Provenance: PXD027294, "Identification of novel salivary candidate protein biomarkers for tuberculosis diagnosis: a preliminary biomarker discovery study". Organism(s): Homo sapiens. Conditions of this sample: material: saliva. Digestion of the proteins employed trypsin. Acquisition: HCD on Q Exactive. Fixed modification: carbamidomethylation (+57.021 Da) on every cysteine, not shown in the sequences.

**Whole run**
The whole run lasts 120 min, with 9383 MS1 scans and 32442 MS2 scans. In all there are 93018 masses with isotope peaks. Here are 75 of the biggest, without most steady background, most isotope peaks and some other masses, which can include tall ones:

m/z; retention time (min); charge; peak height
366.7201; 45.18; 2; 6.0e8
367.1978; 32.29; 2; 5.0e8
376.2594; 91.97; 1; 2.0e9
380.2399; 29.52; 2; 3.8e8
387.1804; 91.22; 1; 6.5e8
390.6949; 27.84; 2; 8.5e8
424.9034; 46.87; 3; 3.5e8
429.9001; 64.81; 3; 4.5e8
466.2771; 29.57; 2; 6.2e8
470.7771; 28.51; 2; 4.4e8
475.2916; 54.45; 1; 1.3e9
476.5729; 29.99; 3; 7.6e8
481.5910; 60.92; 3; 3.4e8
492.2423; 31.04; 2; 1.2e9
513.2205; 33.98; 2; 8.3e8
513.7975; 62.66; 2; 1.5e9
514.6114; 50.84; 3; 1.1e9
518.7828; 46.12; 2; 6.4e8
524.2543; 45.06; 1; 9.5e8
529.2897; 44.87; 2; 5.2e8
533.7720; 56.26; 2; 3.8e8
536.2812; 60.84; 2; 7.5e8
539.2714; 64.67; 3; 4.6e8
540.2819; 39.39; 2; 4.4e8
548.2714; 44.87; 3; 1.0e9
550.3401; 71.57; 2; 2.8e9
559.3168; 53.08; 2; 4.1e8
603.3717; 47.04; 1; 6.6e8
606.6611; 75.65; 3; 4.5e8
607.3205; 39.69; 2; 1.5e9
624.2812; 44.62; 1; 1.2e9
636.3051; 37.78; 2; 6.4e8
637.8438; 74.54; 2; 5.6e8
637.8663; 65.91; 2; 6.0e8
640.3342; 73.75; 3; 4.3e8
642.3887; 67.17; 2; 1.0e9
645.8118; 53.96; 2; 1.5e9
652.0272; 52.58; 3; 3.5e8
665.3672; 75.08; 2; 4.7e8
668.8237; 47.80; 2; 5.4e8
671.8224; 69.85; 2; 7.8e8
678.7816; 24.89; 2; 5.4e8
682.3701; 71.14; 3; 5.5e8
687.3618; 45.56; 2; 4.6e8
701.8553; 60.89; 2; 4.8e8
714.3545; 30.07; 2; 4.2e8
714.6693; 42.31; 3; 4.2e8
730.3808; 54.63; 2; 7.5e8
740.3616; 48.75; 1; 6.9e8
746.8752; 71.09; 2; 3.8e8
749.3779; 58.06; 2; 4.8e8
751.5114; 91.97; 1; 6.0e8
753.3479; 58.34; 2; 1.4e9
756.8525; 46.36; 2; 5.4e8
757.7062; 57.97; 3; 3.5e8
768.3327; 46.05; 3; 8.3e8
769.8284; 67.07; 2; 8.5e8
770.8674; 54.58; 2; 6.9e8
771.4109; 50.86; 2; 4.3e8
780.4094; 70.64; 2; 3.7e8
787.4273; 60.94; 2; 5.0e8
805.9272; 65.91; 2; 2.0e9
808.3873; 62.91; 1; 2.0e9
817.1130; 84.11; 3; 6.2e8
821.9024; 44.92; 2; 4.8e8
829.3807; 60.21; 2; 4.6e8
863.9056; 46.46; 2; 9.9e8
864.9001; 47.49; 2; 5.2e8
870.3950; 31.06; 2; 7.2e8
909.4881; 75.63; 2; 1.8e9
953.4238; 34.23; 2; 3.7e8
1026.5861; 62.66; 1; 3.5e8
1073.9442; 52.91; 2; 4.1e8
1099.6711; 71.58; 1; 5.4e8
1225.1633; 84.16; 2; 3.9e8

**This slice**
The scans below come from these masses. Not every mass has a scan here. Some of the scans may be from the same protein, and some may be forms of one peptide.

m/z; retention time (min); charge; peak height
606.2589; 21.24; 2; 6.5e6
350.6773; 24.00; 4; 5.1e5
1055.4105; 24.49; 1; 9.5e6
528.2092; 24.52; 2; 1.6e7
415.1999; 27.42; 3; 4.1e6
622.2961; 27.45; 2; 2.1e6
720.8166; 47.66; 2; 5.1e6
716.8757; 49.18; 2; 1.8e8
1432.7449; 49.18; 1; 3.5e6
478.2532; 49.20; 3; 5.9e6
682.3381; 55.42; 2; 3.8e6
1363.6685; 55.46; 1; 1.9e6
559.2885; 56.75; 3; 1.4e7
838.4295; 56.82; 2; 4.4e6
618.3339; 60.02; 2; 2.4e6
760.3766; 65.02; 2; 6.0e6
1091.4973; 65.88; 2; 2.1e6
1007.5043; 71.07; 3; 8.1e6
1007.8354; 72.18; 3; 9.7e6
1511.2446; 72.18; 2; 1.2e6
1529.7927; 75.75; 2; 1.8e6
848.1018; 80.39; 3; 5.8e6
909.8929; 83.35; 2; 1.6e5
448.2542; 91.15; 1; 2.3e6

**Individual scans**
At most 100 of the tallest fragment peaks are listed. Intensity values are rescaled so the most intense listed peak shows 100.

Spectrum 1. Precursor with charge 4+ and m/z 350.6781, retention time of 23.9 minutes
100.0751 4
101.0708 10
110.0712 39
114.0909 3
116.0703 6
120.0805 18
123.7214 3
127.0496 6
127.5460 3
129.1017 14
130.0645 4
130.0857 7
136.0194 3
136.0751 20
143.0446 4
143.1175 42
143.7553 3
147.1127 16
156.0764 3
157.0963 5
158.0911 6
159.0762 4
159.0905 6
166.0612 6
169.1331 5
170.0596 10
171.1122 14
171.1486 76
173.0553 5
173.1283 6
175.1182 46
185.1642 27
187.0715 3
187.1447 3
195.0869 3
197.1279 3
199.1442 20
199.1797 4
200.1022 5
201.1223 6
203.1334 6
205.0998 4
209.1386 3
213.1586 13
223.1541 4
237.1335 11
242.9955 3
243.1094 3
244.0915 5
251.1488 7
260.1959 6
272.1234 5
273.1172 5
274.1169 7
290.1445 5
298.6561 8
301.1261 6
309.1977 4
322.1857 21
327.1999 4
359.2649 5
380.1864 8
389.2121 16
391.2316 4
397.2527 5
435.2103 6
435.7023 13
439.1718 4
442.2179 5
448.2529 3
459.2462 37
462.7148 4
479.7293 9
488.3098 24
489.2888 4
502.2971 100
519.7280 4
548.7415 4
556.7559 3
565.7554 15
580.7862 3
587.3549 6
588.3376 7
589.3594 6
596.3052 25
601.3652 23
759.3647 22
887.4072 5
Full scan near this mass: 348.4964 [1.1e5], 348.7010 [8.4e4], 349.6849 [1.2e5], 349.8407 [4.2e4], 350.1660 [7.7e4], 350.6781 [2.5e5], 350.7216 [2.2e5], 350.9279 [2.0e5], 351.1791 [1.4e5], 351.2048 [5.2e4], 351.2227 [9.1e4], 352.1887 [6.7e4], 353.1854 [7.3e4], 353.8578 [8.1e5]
Ions assigned:
| m/z | ion |
|---|---|
| 175.1182 | y1 |
| 143.1175 | a2 |
| 110.0712 | immonium H |
| 459.2462 | y3 |
| 596.3052 | y4 |
| 759.3647 | y5 |
| 322.1857 | y2 |
| 136.0751 | immonium Y |
| 120.0805 | immonium F |
| 565.7554 | y9 2+ |
| 171.1122 | b2 |
| 435.7023 | y6-NH3 2+ |
| 101.0708 | immonium Q |
| 479.7293 | y7 2+ |
| 380.1864 | y5 2+ |
| 298.6561 | y4 2+ |
| 158.0911 | y1-NH3 |
| 244.0915 | internal GDA |
| 272.1234 | internal VGD |
| 290.1445 | y4-NH3 2+ |
| 442.2179 | y3-NH3 |
| 462.7148 | b9-NH3 2+ |
| 327.1999 | b4 |
| 309.1977 | b4-H2O |
| 556.7559 | y9-H2O 2+ |
Top candidate: AVVGDAQYHHFR (99%)

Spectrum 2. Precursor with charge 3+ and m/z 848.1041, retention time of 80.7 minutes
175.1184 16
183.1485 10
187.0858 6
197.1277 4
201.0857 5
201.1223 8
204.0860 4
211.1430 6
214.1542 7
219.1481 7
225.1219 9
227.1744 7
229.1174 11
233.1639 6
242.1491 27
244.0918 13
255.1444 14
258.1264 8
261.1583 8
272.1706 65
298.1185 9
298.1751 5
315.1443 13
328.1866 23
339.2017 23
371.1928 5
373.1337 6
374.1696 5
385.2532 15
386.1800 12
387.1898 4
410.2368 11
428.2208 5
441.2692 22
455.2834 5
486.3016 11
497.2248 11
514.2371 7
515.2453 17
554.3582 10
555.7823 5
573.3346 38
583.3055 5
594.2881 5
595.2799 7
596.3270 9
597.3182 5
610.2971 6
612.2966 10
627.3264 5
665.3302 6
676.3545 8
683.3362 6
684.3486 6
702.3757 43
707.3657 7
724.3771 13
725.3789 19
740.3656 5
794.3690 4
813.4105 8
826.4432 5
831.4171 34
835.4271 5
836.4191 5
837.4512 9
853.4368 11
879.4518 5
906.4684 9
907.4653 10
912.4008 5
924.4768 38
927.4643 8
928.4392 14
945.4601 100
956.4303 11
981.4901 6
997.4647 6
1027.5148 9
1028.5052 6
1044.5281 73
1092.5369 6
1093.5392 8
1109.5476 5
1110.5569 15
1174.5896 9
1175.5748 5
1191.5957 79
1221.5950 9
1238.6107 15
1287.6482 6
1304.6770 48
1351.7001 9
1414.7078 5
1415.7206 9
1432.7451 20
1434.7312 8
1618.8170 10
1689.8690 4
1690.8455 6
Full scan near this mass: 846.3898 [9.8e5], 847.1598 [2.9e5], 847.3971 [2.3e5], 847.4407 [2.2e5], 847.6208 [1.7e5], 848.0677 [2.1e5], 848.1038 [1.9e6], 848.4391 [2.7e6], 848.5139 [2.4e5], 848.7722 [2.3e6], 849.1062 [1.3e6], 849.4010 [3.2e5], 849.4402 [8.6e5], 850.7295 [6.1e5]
Ions assigned:
| m/z | ion |
|---|---|
| 945.4601 | y8 |
| 1191.5957 | y10 |
| 1044.5281 | y9 |
| 272.1706 | y2 |
| 1304.6770 | y11 |
| 702.3757 | y6 |
| 924.4768 | b9 |
| 573.3346 | y5 |
| 831.4171 | y7 |
| 242.1491 | b2 |
| 339.2017 | internal PIQ |
| 1432.7451 | y12 |
| 725.3789 | b7 |
| 515.2453 | b5 |
| 175.1184 | y1 |
| 385.2532 | y3 |
| 1238.6107 | b11 |
| 1110.5569 | b10 |
| 928.4392 | y8-NH3 |
| 255.1444 | y2-NH3 |
| 315.1443 | internal WQ |
| 724.3771 | internal PIQAWQ |
| 244.0918 | internal NE |
| 386.1800 | internal QAW |
| 853.4368 | b8 |
| 486.3016 | y4 |
| 410.2368 | internal PIQA |
| 183.1485 | internal PI-CO |
| 612.2966 | b6 |
| 1618.8170 | y13 |
| 907.4653 | b9-H2O M+1 |
| 225.1219 | b2-NH3 |
| 906.4684 | b9-H2O |
| 1221.5950 | b11-NH3 |
| 1351.7001 | b12 |
| 1415.7206 | y12-NH3 |
| 1093.5392 | b10-NH3 |
| 261.1583 | internal LF |
| 813.4105 | y7-H2O |
| 707.3657 | b7-H2O |
| 214.1542 | a2 |
| 514.2371 | internal QAWQ |
| 373.1337 | internal NEE |
| 1287.6482 | y11-NH3 |
| 1092.5369 | b10-H2O |
| 211.1430 | internal PI |
| 233.1639 | internal LF-CO |
| 594.2881 | b6-H2O |
| 371.1928 | b3 |
| 298.1751 | internal SPI |
| 835.4271 | b8-H2O |
| 836.4191 | b8-NH3 |
| 1689.8690 | y14 |
Top candidate: LQEGSPIQAWQLFVNEESTIPR (99%)

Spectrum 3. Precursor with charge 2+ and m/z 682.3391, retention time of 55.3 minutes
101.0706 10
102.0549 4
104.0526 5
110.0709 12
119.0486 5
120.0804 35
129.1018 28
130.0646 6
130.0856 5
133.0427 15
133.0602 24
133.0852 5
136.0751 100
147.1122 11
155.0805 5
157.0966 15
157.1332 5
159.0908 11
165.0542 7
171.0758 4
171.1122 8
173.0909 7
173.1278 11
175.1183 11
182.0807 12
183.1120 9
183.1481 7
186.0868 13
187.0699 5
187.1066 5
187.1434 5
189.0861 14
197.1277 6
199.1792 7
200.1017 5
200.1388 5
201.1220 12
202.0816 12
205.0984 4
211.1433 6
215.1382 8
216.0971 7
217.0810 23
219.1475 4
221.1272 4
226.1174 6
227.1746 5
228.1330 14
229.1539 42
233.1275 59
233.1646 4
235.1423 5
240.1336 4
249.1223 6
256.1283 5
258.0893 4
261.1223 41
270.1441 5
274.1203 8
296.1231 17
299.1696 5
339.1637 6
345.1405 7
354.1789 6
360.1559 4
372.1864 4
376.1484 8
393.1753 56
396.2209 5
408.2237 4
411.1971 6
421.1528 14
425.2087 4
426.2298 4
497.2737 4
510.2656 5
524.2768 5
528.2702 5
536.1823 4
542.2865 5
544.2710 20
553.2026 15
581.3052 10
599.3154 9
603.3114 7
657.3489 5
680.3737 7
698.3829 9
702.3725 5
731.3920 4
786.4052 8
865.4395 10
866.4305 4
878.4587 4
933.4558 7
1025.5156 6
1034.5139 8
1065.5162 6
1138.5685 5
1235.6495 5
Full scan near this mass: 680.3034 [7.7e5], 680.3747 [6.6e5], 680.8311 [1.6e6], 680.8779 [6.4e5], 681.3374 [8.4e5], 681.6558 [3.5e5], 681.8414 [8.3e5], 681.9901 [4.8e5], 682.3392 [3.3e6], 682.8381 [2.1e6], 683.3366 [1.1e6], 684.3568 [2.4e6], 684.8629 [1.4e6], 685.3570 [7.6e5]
Ions assigned:
| m/z | ion |
|---|---|
| 136.0751 | immonium Y |
| 393.1753 | y3 |
| 129.1018 | a2 |
| 133.0602 | y1 |
| 296.1231 | y2 |
| 553.2026 | y4 |
| 157.0966 | b2 |
| 133.0427 | immonium C(cam) |
| 228.1330 | b3 |
| 421.1528 | internal CPY |
| 186.0868 | internal AGG |
| 202.0816 | internal GGS |
| 581.3052 | b8-H2O |
| 698.3829 | b9 |
| 599.3154 | b8 |
| 376.1484 | y3-NH3 |
| 680.3737 | b9-H2O |
| 411.1971 | b6-H2O |
| 200.1388 | a3 |
| 528.2702 | b7 |
| 510.2656 | b7-H2O |
| 536.1823 | y4-NH3 |
Top candidate: GVAGGSVAVLCPYN (98%)

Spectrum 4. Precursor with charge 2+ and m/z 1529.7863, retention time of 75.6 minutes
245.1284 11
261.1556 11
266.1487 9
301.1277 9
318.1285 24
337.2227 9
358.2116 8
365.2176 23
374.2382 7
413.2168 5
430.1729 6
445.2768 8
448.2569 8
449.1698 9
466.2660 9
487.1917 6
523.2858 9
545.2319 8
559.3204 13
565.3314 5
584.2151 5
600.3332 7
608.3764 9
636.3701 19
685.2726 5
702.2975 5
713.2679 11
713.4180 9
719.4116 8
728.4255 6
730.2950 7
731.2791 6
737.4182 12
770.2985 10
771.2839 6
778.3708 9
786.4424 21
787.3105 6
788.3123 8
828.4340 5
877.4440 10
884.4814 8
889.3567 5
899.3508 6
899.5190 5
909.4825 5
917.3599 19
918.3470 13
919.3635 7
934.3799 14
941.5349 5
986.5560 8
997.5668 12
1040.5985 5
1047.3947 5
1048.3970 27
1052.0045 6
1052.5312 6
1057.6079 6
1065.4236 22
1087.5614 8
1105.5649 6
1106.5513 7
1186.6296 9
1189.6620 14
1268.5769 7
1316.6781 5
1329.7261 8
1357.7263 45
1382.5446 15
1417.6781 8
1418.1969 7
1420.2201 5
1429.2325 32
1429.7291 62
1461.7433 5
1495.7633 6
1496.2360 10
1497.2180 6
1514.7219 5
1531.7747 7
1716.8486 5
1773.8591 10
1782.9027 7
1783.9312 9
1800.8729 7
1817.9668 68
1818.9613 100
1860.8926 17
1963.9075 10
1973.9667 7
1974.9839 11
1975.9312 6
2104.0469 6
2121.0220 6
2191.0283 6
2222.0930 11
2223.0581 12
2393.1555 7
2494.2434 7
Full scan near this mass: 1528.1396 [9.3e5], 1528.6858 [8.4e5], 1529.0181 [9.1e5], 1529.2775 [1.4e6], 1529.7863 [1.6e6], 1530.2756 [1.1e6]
Ions assigned:
| m/z | ion |
|---|---|
| 1429.7291 | y28 2+ M+1 |
| 1429.2325 | y28 2+ |
| 365.2176 | internal VPPA |
| 786.4424 | y7 |
| 1860.8926 | y18 |
| 559.3204 | y5 |
| 261.1556 | y2 |
| 2222.0930 | y21 |
| 1974.9839 | y19 M+1 |
| 1773.8591 | y17 |
| 266.1487 | internal PPA |
| 1186.6296 | y11 |
| 466.2660 | b5 |
| 523.2858 | internal PPAVTG |
| 986.5560 | y9 |
| 445.2768 | y4 |
| 448.2569 | b5-H2O |
| 1973.9667 | y19 |
| 1531.7747 | y14 |
| 374.2382 | y3 |
| 2121.0220 | y20 |
| 1052.0045 | y20-H2O 2+ |
| 1057.6079 | y10 |
| 2104.0469 | y20-NH3 |
| 1052.5312 | y20-NH3 2+ |
| 899.5190 | y8 |
| 565.3314 | b6 |
| 1716.8486 | y16 |
| 1514.7219 | y14-NH3 |
| 413.2168 | internal NLNA |
| 1420.2201 | y28-H2O 2+ |
Top candidate: TVPPAVTGITFLSGGQSEEEASINLNAINK via the M+1 peak (75%)

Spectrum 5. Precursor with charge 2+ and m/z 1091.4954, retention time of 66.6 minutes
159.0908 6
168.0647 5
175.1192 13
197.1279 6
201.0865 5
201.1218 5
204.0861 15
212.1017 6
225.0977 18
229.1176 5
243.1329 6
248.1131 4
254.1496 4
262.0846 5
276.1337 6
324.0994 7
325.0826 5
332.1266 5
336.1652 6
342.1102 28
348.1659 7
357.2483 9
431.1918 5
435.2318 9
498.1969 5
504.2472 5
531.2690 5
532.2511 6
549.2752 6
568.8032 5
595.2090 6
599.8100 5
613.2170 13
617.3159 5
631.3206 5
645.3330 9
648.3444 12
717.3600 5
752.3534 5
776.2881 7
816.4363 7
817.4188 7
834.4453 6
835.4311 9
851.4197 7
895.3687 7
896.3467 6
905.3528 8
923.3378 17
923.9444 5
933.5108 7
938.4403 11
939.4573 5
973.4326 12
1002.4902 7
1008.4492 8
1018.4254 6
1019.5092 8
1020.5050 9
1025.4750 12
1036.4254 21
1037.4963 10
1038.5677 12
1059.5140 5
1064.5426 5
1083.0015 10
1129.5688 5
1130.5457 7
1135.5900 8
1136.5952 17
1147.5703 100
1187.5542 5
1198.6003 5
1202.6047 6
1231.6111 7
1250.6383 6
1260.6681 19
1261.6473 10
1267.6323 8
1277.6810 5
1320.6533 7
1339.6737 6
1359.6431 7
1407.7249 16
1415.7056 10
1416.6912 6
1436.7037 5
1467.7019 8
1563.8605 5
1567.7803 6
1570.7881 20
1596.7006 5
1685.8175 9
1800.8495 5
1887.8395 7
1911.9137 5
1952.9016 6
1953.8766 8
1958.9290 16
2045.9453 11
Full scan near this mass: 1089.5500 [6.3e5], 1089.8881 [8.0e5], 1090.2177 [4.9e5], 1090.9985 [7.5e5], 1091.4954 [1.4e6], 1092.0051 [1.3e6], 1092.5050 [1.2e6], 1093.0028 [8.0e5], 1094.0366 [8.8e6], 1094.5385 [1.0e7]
Ions assigned: none made
Top candidate: no reliable match

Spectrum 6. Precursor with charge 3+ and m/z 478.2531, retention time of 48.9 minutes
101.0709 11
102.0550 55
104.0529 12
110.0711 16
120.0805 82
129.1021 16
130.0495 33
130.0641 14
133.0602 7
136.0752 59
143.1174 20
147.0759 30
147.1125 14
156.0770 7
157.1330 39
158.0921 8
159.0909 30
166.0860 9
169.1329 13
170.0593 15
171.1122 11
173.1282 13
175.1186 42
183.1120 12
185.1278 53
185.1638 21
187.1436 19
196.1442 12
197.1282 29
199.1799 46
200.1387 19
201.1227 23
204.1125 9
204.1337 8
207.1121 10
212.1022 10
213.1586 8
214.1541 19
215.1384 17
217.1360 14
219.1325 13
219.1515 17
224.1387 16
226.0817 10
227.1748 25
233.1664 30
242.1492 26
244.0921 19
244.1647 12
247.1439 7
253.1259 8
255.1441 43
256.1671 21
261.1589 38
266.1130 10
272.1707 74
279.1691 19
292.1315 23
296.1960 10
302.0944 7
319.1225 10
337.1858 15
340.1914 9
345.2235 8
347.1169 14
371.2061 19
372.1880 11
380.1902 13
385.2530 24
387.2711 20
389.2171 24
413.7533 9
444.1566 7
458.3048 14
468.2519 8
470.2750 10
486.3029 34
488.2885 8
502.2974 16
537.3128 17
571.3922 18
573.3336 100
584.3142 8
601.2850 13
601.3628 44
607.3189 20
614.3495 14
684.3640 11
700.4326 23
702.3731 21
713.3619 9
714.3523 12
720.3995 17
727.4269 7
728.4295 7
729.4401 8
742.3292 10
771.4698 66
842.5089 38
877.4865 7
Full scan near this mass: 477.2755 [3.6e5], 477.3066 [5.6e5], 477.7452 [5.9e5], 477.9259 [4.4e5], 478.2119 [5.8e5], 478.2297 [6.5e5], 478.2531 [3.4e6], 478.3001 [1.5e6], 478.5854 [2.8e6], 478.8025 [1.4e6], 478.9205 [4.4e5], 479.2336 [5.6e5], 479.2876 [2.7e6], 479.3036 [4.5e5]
Relative to scan 2, this peptide measures about 1109.55 Da lighter. Shared peaks include that scan's y1, y2, y3, y4, y5 and y6. Shifted by that mass: that scan's b12 to 242.1492 (b2 here).
Ions assigned:
| m/z | ion |
|---|---|
| 573.3336 | y5 |
| 120.0805 | immonium F |
| 272.1707 | y2 |
| 102.0550 | immonium E |
| 255.1441 | y2-NH3 |
| 175.1186 | y1 |
| 486.3029 | y4 |
| 242.1492 | b2 |
| 385.2530 | y3 |
| 389.2171 | b3 |
| 702.3731 | y6 |
| 371.2061 | b3-H2O |
| 214.1541 | a2 |
| 224.1387 | b2-H2O |
| 101.0709 | a1 |
| 684.3640 | y6-H2O |
| 372.1880 | b3-NH3 |
| 470.2750 | b4-H2O |
| 713.3619 | b6-H2O |
| 584.3142 | b5-H2O |
| 158.0921 | y1-NH3 |
| 488.2885 | b4 |
Top candidate: QLFVNEESTIPR (99%)

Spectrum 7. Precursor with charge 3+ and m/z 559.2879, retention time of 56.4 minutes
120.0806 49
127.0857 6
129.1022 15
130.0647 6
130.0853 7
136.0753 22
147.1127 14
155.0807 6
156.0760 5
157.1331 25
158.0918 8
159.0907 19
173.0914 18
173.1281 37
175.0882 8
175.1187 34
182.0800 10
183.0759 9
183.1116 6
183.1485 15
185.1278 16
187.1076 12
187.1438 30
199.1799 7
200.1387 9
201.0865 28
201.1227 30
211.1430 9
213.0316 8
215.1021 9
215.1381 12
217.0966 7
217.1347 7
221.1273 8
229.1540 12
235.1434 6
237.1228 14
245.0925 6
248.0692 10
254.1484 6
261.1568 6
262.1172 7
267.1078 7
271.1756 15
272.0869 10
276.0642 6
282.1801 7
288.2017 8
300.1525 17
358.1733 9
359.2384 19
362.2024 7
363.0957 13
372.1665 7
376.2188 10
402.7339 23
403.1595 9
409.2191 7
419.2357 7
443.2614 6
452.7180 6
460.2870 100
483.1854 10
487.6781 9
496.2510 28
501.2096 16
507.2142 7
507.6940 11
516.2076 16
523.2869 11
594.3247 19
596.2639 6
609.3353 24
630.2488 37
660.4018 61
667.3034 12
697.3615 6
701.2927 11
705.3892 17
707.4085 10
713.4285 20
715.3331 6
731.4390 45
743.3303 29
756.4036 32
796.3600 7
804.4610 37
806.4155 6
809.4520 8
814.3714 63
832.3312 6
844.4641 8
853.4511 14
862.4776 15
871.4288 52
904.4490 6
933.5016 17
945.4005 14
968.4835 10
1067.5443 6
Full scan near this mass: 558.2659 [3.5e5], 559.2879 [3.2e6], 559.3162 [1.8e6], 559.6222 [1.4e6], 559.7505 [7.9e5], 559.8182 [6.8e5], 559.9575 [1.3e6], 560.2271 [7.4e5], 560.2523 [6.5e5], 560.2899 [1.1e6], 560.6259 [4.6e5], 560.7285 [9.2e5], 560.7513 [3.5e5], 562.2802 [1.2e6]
Ions assigned:
| m/z | ion |
|---|---|
| 460.2870 | y4 |
| 814.3714 | b7 |
| 660.4018 | y6 |
| 120.0806 | immonium F |
| 731.4390 | y7 |
| 630.2488 | b5 |
| 175.1187 | y1 |
| 743.3303 | b6 |
| 713.4285 | y7-H2O |
| 359.2384 | y3 |
| 501.2096 | b4 |
| 271.1756 | y2-NH3 |
| 862.4776 | y8 |
| 945.4005 | b8 |
| 483.1854 | internal SHEE |
| 158.0918 | y1-NH3 |
| 844.4641 | y8-H2O |
| 288.2017 | y2 |
| 372.1665 | b3 |
| 217.0966 | b2-H2O |
| 796.3600 | b7-H2O |
| 715.3331 | a6 |
| 443.2614 | y4-NH3 |
Top candidate: FSHEEIAMATVTALR (99%)

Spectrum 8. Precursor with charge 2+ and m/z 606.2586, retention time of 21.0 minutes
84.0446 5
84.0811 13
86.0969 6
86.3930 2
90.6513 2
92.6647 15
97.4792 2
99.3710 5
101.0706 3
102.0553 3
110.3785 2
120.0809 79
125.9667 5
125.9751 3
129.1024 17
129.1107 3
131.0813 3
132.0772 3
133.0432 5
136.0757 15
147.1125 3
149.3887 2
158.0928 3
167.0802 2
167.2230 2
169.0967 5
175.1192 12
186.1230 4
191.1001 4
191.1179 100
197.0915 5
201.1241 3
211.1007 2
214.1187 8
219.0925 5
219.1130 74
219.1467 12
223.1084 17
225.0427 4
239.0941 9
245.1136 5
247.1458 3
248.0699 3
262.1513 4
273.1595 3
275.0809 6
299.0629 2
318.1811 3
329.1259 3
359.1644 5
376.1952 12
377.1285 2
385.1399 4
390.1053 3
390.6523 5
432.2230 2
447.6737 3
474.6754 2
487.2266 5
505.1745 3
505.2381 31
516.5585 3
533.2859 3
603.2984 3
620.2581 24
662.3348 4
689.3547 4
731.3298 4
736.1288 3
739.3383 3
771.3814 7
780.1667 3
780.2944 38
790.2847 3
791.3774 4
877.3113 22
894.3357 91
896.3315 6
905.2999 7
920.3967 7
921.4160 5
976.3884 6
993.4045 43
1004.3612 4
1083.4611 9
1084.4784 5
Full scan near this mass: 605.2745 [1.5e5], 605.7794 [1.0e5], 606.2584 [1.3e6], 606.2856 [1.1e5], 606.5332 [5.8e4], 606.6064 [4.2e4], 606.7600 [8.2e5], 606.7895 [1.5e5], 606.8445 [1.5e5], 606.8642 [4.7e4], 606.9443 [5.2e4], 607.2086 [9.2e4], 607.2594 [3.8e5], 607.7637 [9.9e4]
Ions assigned:
| m/z | ion |
|---|---|
| 191.1179 | a2 |
| 894.3357 | y7 |
| 120.0809 | immonium F |
| 219.1130 | b2 |
| 993.4045 | y8 |
| 780.2944 | y6 |
| 505.2381 | y4 |
| 620.2581 | y5 |
| 877.3113 | y7-NH3 |
| 175.1192 | y1 |
| 376.1952 | y3 |
| 214.1187 | internal VN |
| 275.0809 | internal NC |
| 976.3884 | y8-NH3 |
| 133.0432 | immonium C(cam) |
| 487.2266 | y4-H2O |
| 390.6523 | y6 2+ |
| 359.1644 | y3-NH3 |
| 84.0446 | immonium E-H2O |
| 262.1513 | y2 |
| 186.1230 | internal VN-CO |
| 102.0553 | immonium E |
| 318.1811 | b3 |
| 247.1458 | internal FV |
| 158.0928 | y1-NH3 |
| 390.1053 | internal NCD |
| 447.6737 | y7 2+ |
| 432.2230 | b4 |
Top candidate: AFVNCDENSR (99%)

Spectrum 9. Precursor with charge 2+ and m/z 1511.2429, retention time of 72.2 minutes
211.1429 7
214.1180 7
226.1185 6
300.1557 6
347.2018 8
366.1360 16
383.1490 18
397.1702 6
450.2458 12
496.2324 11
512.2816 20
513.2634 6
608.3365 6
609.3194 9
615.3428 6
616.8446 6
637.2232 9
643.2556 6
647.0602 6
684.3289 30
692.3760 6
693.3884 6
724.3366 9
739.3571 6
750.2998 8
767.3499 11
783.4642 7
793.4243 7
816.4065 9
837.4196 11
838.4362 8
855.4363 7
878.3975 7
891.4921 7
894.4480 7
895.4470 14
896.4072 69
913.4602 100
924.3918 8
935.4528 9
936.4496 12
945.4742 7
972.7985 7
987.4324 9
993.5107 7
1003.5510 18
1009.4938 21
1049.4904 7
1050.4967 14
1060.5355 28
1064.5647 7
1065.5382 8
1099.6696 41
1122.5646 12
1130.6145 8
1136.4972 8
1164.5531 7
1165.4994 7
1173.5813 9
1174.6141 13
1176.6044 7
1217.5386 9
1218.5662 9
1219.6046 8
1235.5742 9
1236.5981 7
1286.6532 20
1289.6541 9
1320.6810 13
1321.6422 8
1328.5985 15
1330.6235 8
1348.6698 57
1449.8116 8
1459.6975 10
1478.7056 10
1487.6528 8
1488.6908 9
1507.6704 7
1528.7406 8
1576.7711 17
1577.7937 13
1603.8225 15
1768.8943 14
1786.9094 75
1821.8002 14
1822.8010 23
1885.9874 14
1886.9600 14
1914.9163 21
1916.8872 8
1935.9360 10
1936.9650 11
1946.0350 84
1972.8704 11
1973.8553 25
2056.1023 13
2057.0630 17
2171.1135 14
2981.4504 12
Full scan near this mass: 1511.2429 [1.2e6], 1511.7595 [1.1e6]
Ions assigned:
| m/z | ion |
|---|---|
| 1786.9094 | y16 |
| 896.4072 | y8 |
| 1348.6698 | y12 |
| 684.3289 | y6 |
| 1009.4938 | y9 |
| 512.2816 | y4 |
| 1576.7711 | y14 |
| 2171.1135 | y20 |
| 1885.9874 | y17 |
| 1768.8943 | y16-H2O |
| 2056.1023 | y19 |
| 1122.5646 | y10 |
| 1459.6975 | y13-H2O |
| 1217.5386 | b11-H2O |
| 1235.5742 | b11 |
| 637.2232 | internal PDGDHD |
| 1136.4972 | b10 |
| 878.3975 | y8-H2O |
| 739.3571 | y13 2+ |
Top candidate: YASICQQN[+0.9840]GIVPIVEPEILPDGDHDLK (85%)

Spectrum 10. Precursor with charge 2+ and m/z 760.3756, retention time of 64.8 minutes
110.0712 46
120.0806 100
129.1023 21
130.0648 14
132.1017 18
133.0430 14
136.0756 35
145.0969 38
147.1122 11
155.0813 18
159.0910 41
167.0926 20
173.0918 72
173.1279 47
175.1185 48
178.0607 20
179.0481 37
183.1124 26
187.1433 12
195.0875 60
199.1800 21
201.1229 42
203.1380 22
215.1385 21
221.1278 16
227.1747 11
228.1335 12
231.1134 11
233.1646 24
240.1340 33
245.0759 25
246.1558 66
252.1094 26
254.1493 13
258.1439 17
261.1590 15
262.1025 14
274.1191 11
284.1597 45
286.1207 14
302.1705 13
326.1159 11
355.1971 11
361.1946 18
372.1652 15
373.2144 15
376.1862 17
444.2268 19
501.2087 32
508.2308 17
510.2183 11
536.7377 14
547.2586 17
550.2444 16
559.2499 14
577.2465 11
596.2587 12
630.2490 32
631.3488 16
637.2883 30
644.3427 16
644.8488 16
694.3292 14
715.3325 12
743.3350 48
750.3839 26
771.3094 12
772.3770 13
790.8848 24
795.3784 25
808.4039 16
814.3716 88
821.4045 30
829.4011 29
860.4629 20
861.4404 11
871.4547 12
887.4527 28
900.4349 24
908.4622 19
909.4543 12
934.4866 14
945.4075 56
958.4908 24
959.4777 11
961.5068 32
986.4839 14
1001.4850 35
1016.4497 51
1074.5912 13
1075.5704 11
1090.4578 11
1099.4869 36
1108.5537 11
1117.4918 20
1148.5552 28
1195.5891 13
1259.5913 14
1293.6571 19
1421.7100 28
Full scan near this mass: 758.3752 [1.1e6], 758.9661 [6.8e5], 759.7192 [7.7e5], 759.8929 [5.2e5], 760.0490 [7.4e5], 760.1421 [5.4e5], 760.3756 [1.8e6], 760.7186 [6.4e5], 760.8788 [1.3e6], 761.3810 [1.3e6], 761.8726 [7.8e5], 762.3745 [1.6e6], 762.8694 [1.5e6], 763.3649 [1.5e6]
Against scan 7, this peptide measures about 156.11 Da lighter. The peaks in common include scan 7's b3, b4, b5, b6, b7 and b8. Moved by the same mass: that scan's y2 to 132.1017 (y1 here), y3 to 203.1380 (y2 here).
Ions assigned:
| m/z | ion |
|---|---|
| 120.0806 | immonium F |
| 814.3716 | b7 |
| 945.4075 | b8 |
| 1016.4497 | b9 |
| 743.3350 | b6 |
| 110.0712 | immonium H |
| 284.1597 | internal TVT-H2O |
| 1099.4869 | b10-H2O |
| 501.2087 | b4 |
| 630.2490 | b5 |
| 203.1380 | y2 |
| 1117.4918 | b10 |
| 132.1017 | y1 |
| 550.2444 | b10-H2O 2+ |
| 372.1652 | b3 |
| 559.2499 | b10 2+ |
| 302.1705 | internal TVT |
| 274.1191 | internal AMA |
Top candidate: FSHEEIAMATVTAL (99%)

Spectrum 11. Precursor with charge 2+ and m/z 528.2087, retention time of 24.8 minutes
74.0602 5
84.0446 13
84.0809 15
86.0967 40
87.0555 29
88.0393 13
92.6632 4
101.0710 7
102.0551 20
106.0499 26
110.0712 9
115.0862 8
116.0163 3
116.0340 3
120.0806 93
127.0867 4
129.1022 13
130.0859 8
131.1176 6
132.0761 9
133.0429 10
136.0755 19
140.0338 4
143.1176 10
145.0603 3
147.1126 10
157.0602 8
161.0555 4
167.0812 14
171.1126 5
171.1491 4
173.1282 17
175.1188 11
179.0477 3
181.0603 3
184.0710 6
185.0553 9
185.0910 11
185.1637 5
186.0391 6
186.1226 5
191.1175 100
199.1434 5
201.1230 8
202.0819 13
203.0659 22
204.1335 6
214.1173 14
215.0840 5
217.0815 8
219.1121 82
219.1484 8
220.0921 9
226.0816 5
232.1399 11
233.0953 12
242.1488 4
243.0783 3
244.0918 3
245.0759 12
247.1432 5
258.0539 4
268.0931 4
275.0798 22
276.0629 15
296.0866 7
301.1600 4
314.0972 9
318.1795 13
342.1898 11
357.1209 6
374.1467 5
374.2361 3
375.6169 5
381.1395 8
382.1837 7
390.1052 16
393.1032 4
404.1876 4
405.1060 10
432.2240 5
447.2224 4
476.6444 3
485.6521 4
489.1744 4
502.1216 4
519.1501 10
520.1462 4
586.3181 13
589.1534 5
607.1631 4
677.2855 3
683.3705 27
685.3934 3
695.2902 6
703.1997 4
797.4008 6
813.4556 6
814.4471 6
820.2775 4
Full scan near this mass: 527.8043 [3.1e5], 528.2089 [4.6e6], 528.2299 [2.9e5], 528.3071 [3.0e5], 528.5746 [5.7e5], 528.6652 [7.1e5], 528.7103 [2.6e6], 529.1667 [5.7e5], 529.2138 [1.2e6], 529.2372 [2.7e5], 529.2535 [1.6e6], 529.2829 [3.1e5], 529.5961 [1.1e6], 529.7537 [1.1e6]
Compared with scan 8, the neutral mass is about 156.10 Da lighter. Shared peaks include scan 8's b2, b3 and b4. Moved by the same mass: that scan's y2 to 106.0499 (y1 here), y3 to 220.0921 (y2 here).
Ions assigned:
| m/z | ion |
|---|---|
| 191.1175 | a2 |
| 120.0806 | immonium F |
| 219.1121 | b2 |
| 87.0555 | immonium N |
| 106.0499 | y1 |
| 203.0659 | y2-NH3 |
| 102.0551 | immonium E |
| 390.1052 | internal NCD |
| 84.0446 | immonium E-H2O |
| 318.1795 | b3 |
| 88.0393 | y1-H2O |
| 202.0819 | y2-H2O |
| 133.0429 | immonium C(cam) |
| 519.1501 | internal NCDE |
| 405.1060 | internal CDE |
| 220.0921 | y2 |
| 374.1467 | internal VNC |
| 432.2240 | b4 |
| 607.1631 | y5-NH3 |
| 489.1744 | internal VNCD |
| 820.2775 | y7-NH3 |
Top candidate: AFVNCDENS (95%)

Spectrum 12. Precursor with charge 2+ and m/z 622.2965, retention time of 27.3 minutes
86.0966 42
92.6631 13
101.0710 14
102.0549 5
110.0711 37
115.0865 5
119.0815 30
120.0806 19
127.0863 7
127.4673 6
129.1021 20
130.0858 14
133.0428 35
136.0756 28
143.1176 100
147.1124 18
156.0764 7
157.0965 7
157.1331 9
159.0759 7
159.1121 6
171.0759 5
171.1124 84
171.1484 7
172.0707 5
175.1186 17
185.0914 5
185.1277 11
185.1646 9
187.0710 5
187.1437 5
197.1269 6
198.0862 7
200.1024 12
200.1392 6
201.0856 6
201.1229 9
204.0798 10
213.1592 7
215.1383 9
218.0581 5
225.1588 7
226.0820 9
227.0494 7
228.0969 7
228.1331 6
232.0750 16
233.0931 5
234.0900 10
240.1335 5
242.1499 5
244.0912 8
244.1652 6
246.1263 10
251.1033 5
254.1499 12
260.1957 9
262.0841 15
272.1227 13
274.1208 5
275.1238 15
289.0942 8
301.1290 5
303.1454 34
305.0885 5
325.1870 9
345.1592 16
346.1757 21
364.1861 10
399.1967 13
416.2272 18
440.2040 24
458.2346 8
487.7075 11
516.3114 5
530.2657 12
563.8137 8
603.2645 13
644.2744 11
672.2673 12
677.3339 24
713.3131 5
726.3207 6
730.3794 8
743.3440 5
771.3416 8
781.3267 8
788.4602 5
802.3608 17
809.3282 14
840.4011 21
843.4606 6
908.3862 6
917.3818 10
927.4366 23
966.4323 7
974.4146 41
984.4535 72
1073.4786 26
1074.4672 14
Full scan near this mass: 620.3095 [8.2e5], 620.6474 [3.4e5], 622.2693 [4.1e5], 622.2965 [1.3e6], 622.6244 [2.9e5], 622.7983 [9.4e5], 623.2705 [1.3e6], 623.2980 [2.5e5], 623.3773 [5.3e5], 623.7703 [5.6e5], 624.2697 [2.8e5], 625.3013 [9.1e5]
Compared with scan 1, this peptide measures about 156.10 Da lighter. Shared peaks include scan 1's b2. Moved by the same mass, divided by the ion's charge: scan 1's y3 to 303.1454 (y2 here), y4 to 440.2040 (y3 here), y5 to 603.2645 (y4 here), y9 2+ to 487.7075 (y8 2+ here).
Ions assigned:
| m/z | ion |
|---|---|
| 143.1176 | a2 |
| 171.1124 | b2 |
| 974.4146 | y8 |
| 110.0711 | immonium H |
| 303.1454 | y2 |
| 136.0756 | immonium Y |
| 1073.4786 | y9 |
| 440.2040 | y3 |
| 120.0806 | immonium F |
| 802.3608 | y6 |
| 101.0710 | immonium Q |
| 272.1227 | internal VGD |
| 603.2645 | y4 |
| 487.7075 | y8 2+ |
| 917.3818 | y7 |
| 244.0912 | internal GDA |
Top candidate: AVVGDAQYHHF (99%)

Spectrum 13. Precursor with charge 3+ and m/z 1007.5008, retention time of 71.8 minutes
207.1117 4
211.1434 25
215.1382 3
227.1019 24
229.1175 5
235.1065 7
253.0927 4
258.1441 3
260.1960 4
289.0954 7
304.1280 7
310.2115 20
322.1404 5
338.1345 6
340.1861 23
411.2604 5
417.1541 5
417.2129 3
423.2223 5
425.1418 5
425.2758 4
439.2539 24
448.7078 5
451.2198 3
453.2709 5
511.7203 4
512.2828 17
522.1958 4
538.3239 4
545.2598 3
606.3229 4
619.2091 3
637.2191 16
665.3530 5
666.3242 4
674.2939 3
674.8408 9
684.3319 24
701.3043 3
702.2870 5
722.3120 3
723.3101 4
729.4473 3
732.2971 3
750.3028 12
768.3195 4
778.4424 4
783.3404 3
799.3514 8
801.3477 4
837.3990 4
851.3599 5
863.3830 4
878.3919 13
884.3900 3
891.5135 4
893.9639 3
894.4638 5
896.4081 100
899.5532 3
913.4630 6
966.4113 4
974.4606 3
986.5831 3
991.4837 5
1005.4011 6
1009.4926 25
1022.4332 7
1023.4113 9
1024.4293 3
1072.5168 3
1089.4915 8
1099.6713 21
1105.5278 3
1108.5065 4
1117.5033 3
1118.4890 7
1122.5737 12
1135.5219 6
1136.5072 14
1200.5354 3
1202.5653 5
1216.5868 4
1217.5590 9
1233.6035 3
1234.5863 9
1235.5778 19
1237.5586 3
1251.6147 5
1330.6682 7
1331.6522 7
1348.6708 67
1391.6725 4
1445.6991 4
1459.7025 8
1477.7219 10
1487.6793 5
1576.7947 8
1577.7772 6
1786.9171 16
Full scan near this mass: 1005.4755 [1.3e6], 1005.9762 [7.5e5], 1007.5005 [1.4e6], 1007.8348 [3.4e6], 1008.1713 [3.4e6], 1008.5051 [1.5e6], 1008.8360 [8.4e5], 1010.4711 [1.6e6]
Compared with scan 9, the neutral mass is about 0.99 Da lighter. Shared peaks include scan 9's y4, y6, y8, y9, y10, y12, y14 and y16. Moved by the same mass: scan 9's b10 to 1135.5219, b11 to 1234.5863.
Ions assigned:
| m/z | ion |
|---|---|
| 896.4081 | y8 |
| 1348.6708 | y12 |
| 211.1434 | internal PI |
| 1009.4926 | y9 |
| 439.2539 | internal PIVE |
| 227.1019 | internal EP |
| 684.3319 | y6 |
| 340.1861 | internal PEI |
| 310.2115 | internal IVP |
| 512.2828 | y4 |
| 1786.9171 | y16 |
| 637.2191 | internal PDGDHD |
| 878.3919 | y8-H2O |
| 1122.5737 | y10 |
| 1477.7219 | y13 |
| 674.8408 | y12 2+ |
| 1234.5863 | b11 |
| 1217.5590 | b11-NH3 |
| 799.3514 | y7 |
| 1576.7947 | y14 |
| 1459.7025 | y13-H2O |
| 304.1280 | b3-H2O |
| 1022.4332 | b9 |
| 1331.6522 | b12 |
| 289.0954 | internal CQ |
| 235.1065 | b2 |
| 1118.4890 | b10-NH3 |
| 1330.6682 | y12-H2O |
| 1135.5219 | b10 |
| 1005.4011 | b9-NH3 |
| 894.4638 | y16 2+ M+1 |
| 322.1404 | b3 |
| 453.2709 | internal PEIL |
| 229.1175 | internal VE |
| 417.1541 | internal CQQ |
| 425.1418 | internal DGDH |
| 448.7078 | y8 2+ |
| 665.3530 | internal PIVEPE |
| 1251.6147 | y11 |
| 851.3599 | b7 |
| 991.4837 | y9-H2O |
| 253.0927 | internal DH |
| 666.3242 | y6-H2O |
| 723.3101 | b6 |
| 1216.5868 | b11-H2O |
| 207.1117 | a2 |
| 260.1960 | y2 |
| 522.1958 | internal PDGDH |
| 417.2129 | b4-H2O |
| 893.9639 | y16 2+ |
| 1117.5033 | b10-H2O |
| 1233.6035 | y11-H2O |
Top candidate: YASICQQNGIVPIVEPEILPDGDHDLK (90%)

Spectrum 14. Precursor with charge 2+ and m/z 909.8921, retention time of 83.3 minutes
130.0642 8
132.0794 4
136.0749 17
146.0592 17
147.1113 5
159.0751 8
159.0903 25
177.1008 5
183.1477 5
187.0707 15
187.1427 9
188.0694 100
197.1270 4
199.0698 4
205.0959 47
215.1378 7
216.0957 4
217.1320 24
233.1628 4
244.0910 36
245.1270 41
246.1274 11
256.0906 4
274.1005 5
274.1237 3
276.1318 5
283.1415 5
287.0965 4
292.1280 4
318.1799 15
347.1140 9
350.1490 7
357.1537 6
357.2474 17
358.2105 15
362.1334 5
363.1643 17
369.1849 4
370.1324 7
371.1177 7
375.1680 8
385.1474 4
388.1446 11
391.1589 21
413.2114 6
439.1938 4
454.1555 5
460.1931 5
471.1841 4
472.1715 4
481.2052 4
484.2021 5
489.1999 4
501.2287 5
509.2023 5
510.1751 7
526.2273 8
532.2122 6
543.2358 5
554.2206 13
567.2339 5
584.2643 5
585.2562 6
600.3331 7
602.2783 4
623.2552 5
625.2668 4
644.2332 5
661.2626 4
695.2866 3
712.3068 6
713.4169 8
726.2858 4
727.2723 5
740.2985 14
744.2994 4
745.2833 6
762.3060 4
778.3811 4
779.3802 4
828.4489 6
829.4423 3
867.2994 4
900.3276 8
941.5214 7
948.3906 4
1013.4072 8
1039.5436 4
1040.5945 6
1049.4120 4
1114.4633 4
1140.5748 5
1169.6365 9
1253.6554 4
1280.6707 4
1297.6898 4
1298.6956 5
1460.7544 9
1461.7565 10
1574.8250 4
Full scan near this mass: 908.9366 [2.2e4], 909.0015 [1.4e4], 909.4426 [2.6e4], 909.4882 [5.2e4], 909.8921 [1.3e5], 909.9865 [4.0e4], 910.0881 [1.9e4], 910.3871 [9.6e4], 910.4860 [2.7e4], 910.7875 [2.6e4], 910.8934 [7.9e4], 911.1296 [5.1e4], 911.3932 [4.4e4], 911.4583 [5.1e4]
Ions assigned:
| m/z | ion |
|---|---|
| 205.0959 | y1 |
| 244.0910 | b3 |
| 159.0903 | immonium W |
| 391.1589 | b4 |
| 363.1643 | a4 |
| 136.0749 | immonium Y |
| 187.0707 | b2 |
| 318.1799 | y2 |
| 740.2985 | b6 |
| 554.2206 | b5 |
| 388.1446 | internal TNGD |
| 375.1680 | internal CLT |
| 159.0751 | a2 |
| 526.2273 | a5 |
| 900.3276 | b7 |
| 1013.4072 | b8 |
| 510.1751 | internal YWC |
| 357.1537 | internal CLT-H2O |
| 712.3068 | a6 |
| 276.1318 | internal AGF |
| 274.1005 | internal GDT |
| 216.0957 | a3 |
| 439.1938 | internal AGFY |
| 256.0906 | internal GDT-H2O |
| 287.0965 | internal NGD |
| 1114.4633 | b9 |
Top candidate: DAGFYWCLTNGDTLW (99%)

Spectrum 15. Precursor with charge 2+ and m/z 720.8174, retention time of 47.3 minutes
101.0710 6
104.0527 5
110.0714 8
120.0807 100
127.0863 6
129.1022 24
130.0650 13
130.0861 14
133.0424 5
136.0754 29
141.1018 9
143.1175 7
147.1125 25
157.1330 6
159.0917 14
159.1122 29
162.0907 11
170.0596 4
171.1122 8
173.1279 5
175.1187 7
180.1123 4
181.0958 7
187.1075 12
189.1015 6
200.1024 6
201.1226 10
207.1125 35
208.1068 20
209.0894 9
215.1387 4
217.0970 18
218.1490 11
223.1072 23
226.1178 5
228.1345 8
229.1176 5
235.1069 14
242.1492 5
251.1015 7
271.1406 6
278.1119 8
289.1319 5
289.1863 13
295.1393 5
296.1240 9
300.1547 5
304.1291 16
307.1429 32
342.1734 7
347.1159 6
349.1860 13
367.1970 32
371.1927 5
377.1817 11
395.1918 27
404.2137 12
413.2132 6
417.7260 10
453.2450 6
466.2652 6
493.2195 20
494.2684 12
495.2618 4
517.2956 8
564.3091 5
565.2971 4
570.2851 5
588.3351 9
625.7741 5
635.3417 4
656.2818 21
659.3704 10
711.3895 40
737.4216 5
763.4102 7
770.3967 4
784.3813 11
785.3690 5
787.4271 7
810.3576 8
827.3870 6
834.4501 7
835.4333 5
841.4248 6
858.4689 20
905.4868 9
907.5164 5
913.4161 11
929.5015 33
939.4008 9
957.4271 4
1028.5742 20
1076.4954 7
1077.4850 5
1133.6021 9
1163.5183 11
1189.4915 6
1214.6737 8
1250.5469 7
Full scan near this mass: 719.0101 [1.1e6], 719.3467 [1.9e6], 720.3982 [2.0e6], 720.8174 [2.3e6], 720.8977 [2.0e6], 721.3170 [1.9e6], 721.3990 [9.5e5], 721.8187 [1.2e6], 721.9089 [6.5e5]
Ions assigned: none made
Top candidate: no confident match

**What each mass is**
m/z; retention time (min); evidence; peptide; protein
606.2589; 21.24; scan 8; AFVNCDENSR; PIGR
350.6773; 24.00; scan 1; AVVGDAQYHHFR; LGALS7
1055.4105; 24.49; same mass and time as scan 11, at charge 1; AFVNCDENS; PIGR
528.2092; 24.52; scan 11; AFVNCDENS; PIGR
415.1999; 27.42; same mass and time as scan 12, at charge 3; AVVGDAQYHHF; LGALS7
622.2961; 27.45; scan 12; AVVGDAQYHHF; LGALS7
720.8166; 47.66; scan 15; unknown; -
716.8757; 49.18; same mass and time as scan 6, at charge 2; QLFVNEESTIPR; PIGR
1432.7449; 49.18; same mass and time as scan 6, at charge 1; QLFVNEESTIPR; PIGR
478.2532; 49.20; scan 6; QLFVNEESTIPR; PIGR
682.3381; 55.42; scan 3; GVAGGSVAVLCPYN; PIGR
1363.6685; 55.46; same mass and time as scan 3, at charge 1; GVAGGSVAVLCPYN; PIGR
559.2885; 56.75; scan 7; FSHEEIAMATVTALR; ALDOA
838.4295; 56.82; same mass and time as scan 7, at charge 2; FSHEEIAMATVTALR; ALDOA
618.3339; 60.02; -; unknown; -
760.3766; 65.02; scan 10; FSHEEIAMATVTAL; ALDOA
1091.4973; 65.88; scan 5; unknown; -
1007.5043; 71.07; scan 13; YASICQQNGIVPIVEPEILPDGDHDLK; ALDOA (or a close relative)
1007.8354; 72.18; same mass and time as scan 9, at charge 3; YASICQQN[+0.9840]GIVPIVEPEILPDGDHDLK; ALDOA (or a close relative)
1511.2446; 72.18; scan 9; YASICQQN[+0.9840]GIVPIVEPEILPDGDHDLK; ALDOA (or a close relative)
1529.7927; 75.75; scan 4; TVPPAVTGITFLSGGQSEEEASINLNAINK via the M+1 peak (uncertain); ALDOA, if the peptide is right
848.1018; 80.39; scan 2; LQEGSPIQAWQLFVNEESTIPR; PIGR
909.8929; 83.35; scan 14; DAGFYWCLTNGDTLW; PIGR
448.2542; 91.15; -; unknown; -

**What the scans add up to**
- Scans 1 and 12: 2 peptides of Galectin-7 (LGALS7, P47929). These scans cover residues 100-111 of its 136 residues.
- Scans 2, 3, 6, 8, 11 and 14: 6 peptides of Polymeric immunoglobulin receptor (PIGR, P01833). These scans cover residues 333-354, 361-374, 435-449 and 516-525 of its 764 residues.
- Scans 7, 9, 10 and 13: 3 peptides of Fructose-bisphosphate aldolase A (ALDOA, P04075). These scans cover residues 174-200 and 244-258 of its 364 residues. 1 of the peptides could also come from a close relative. Scan 4 may belong here too.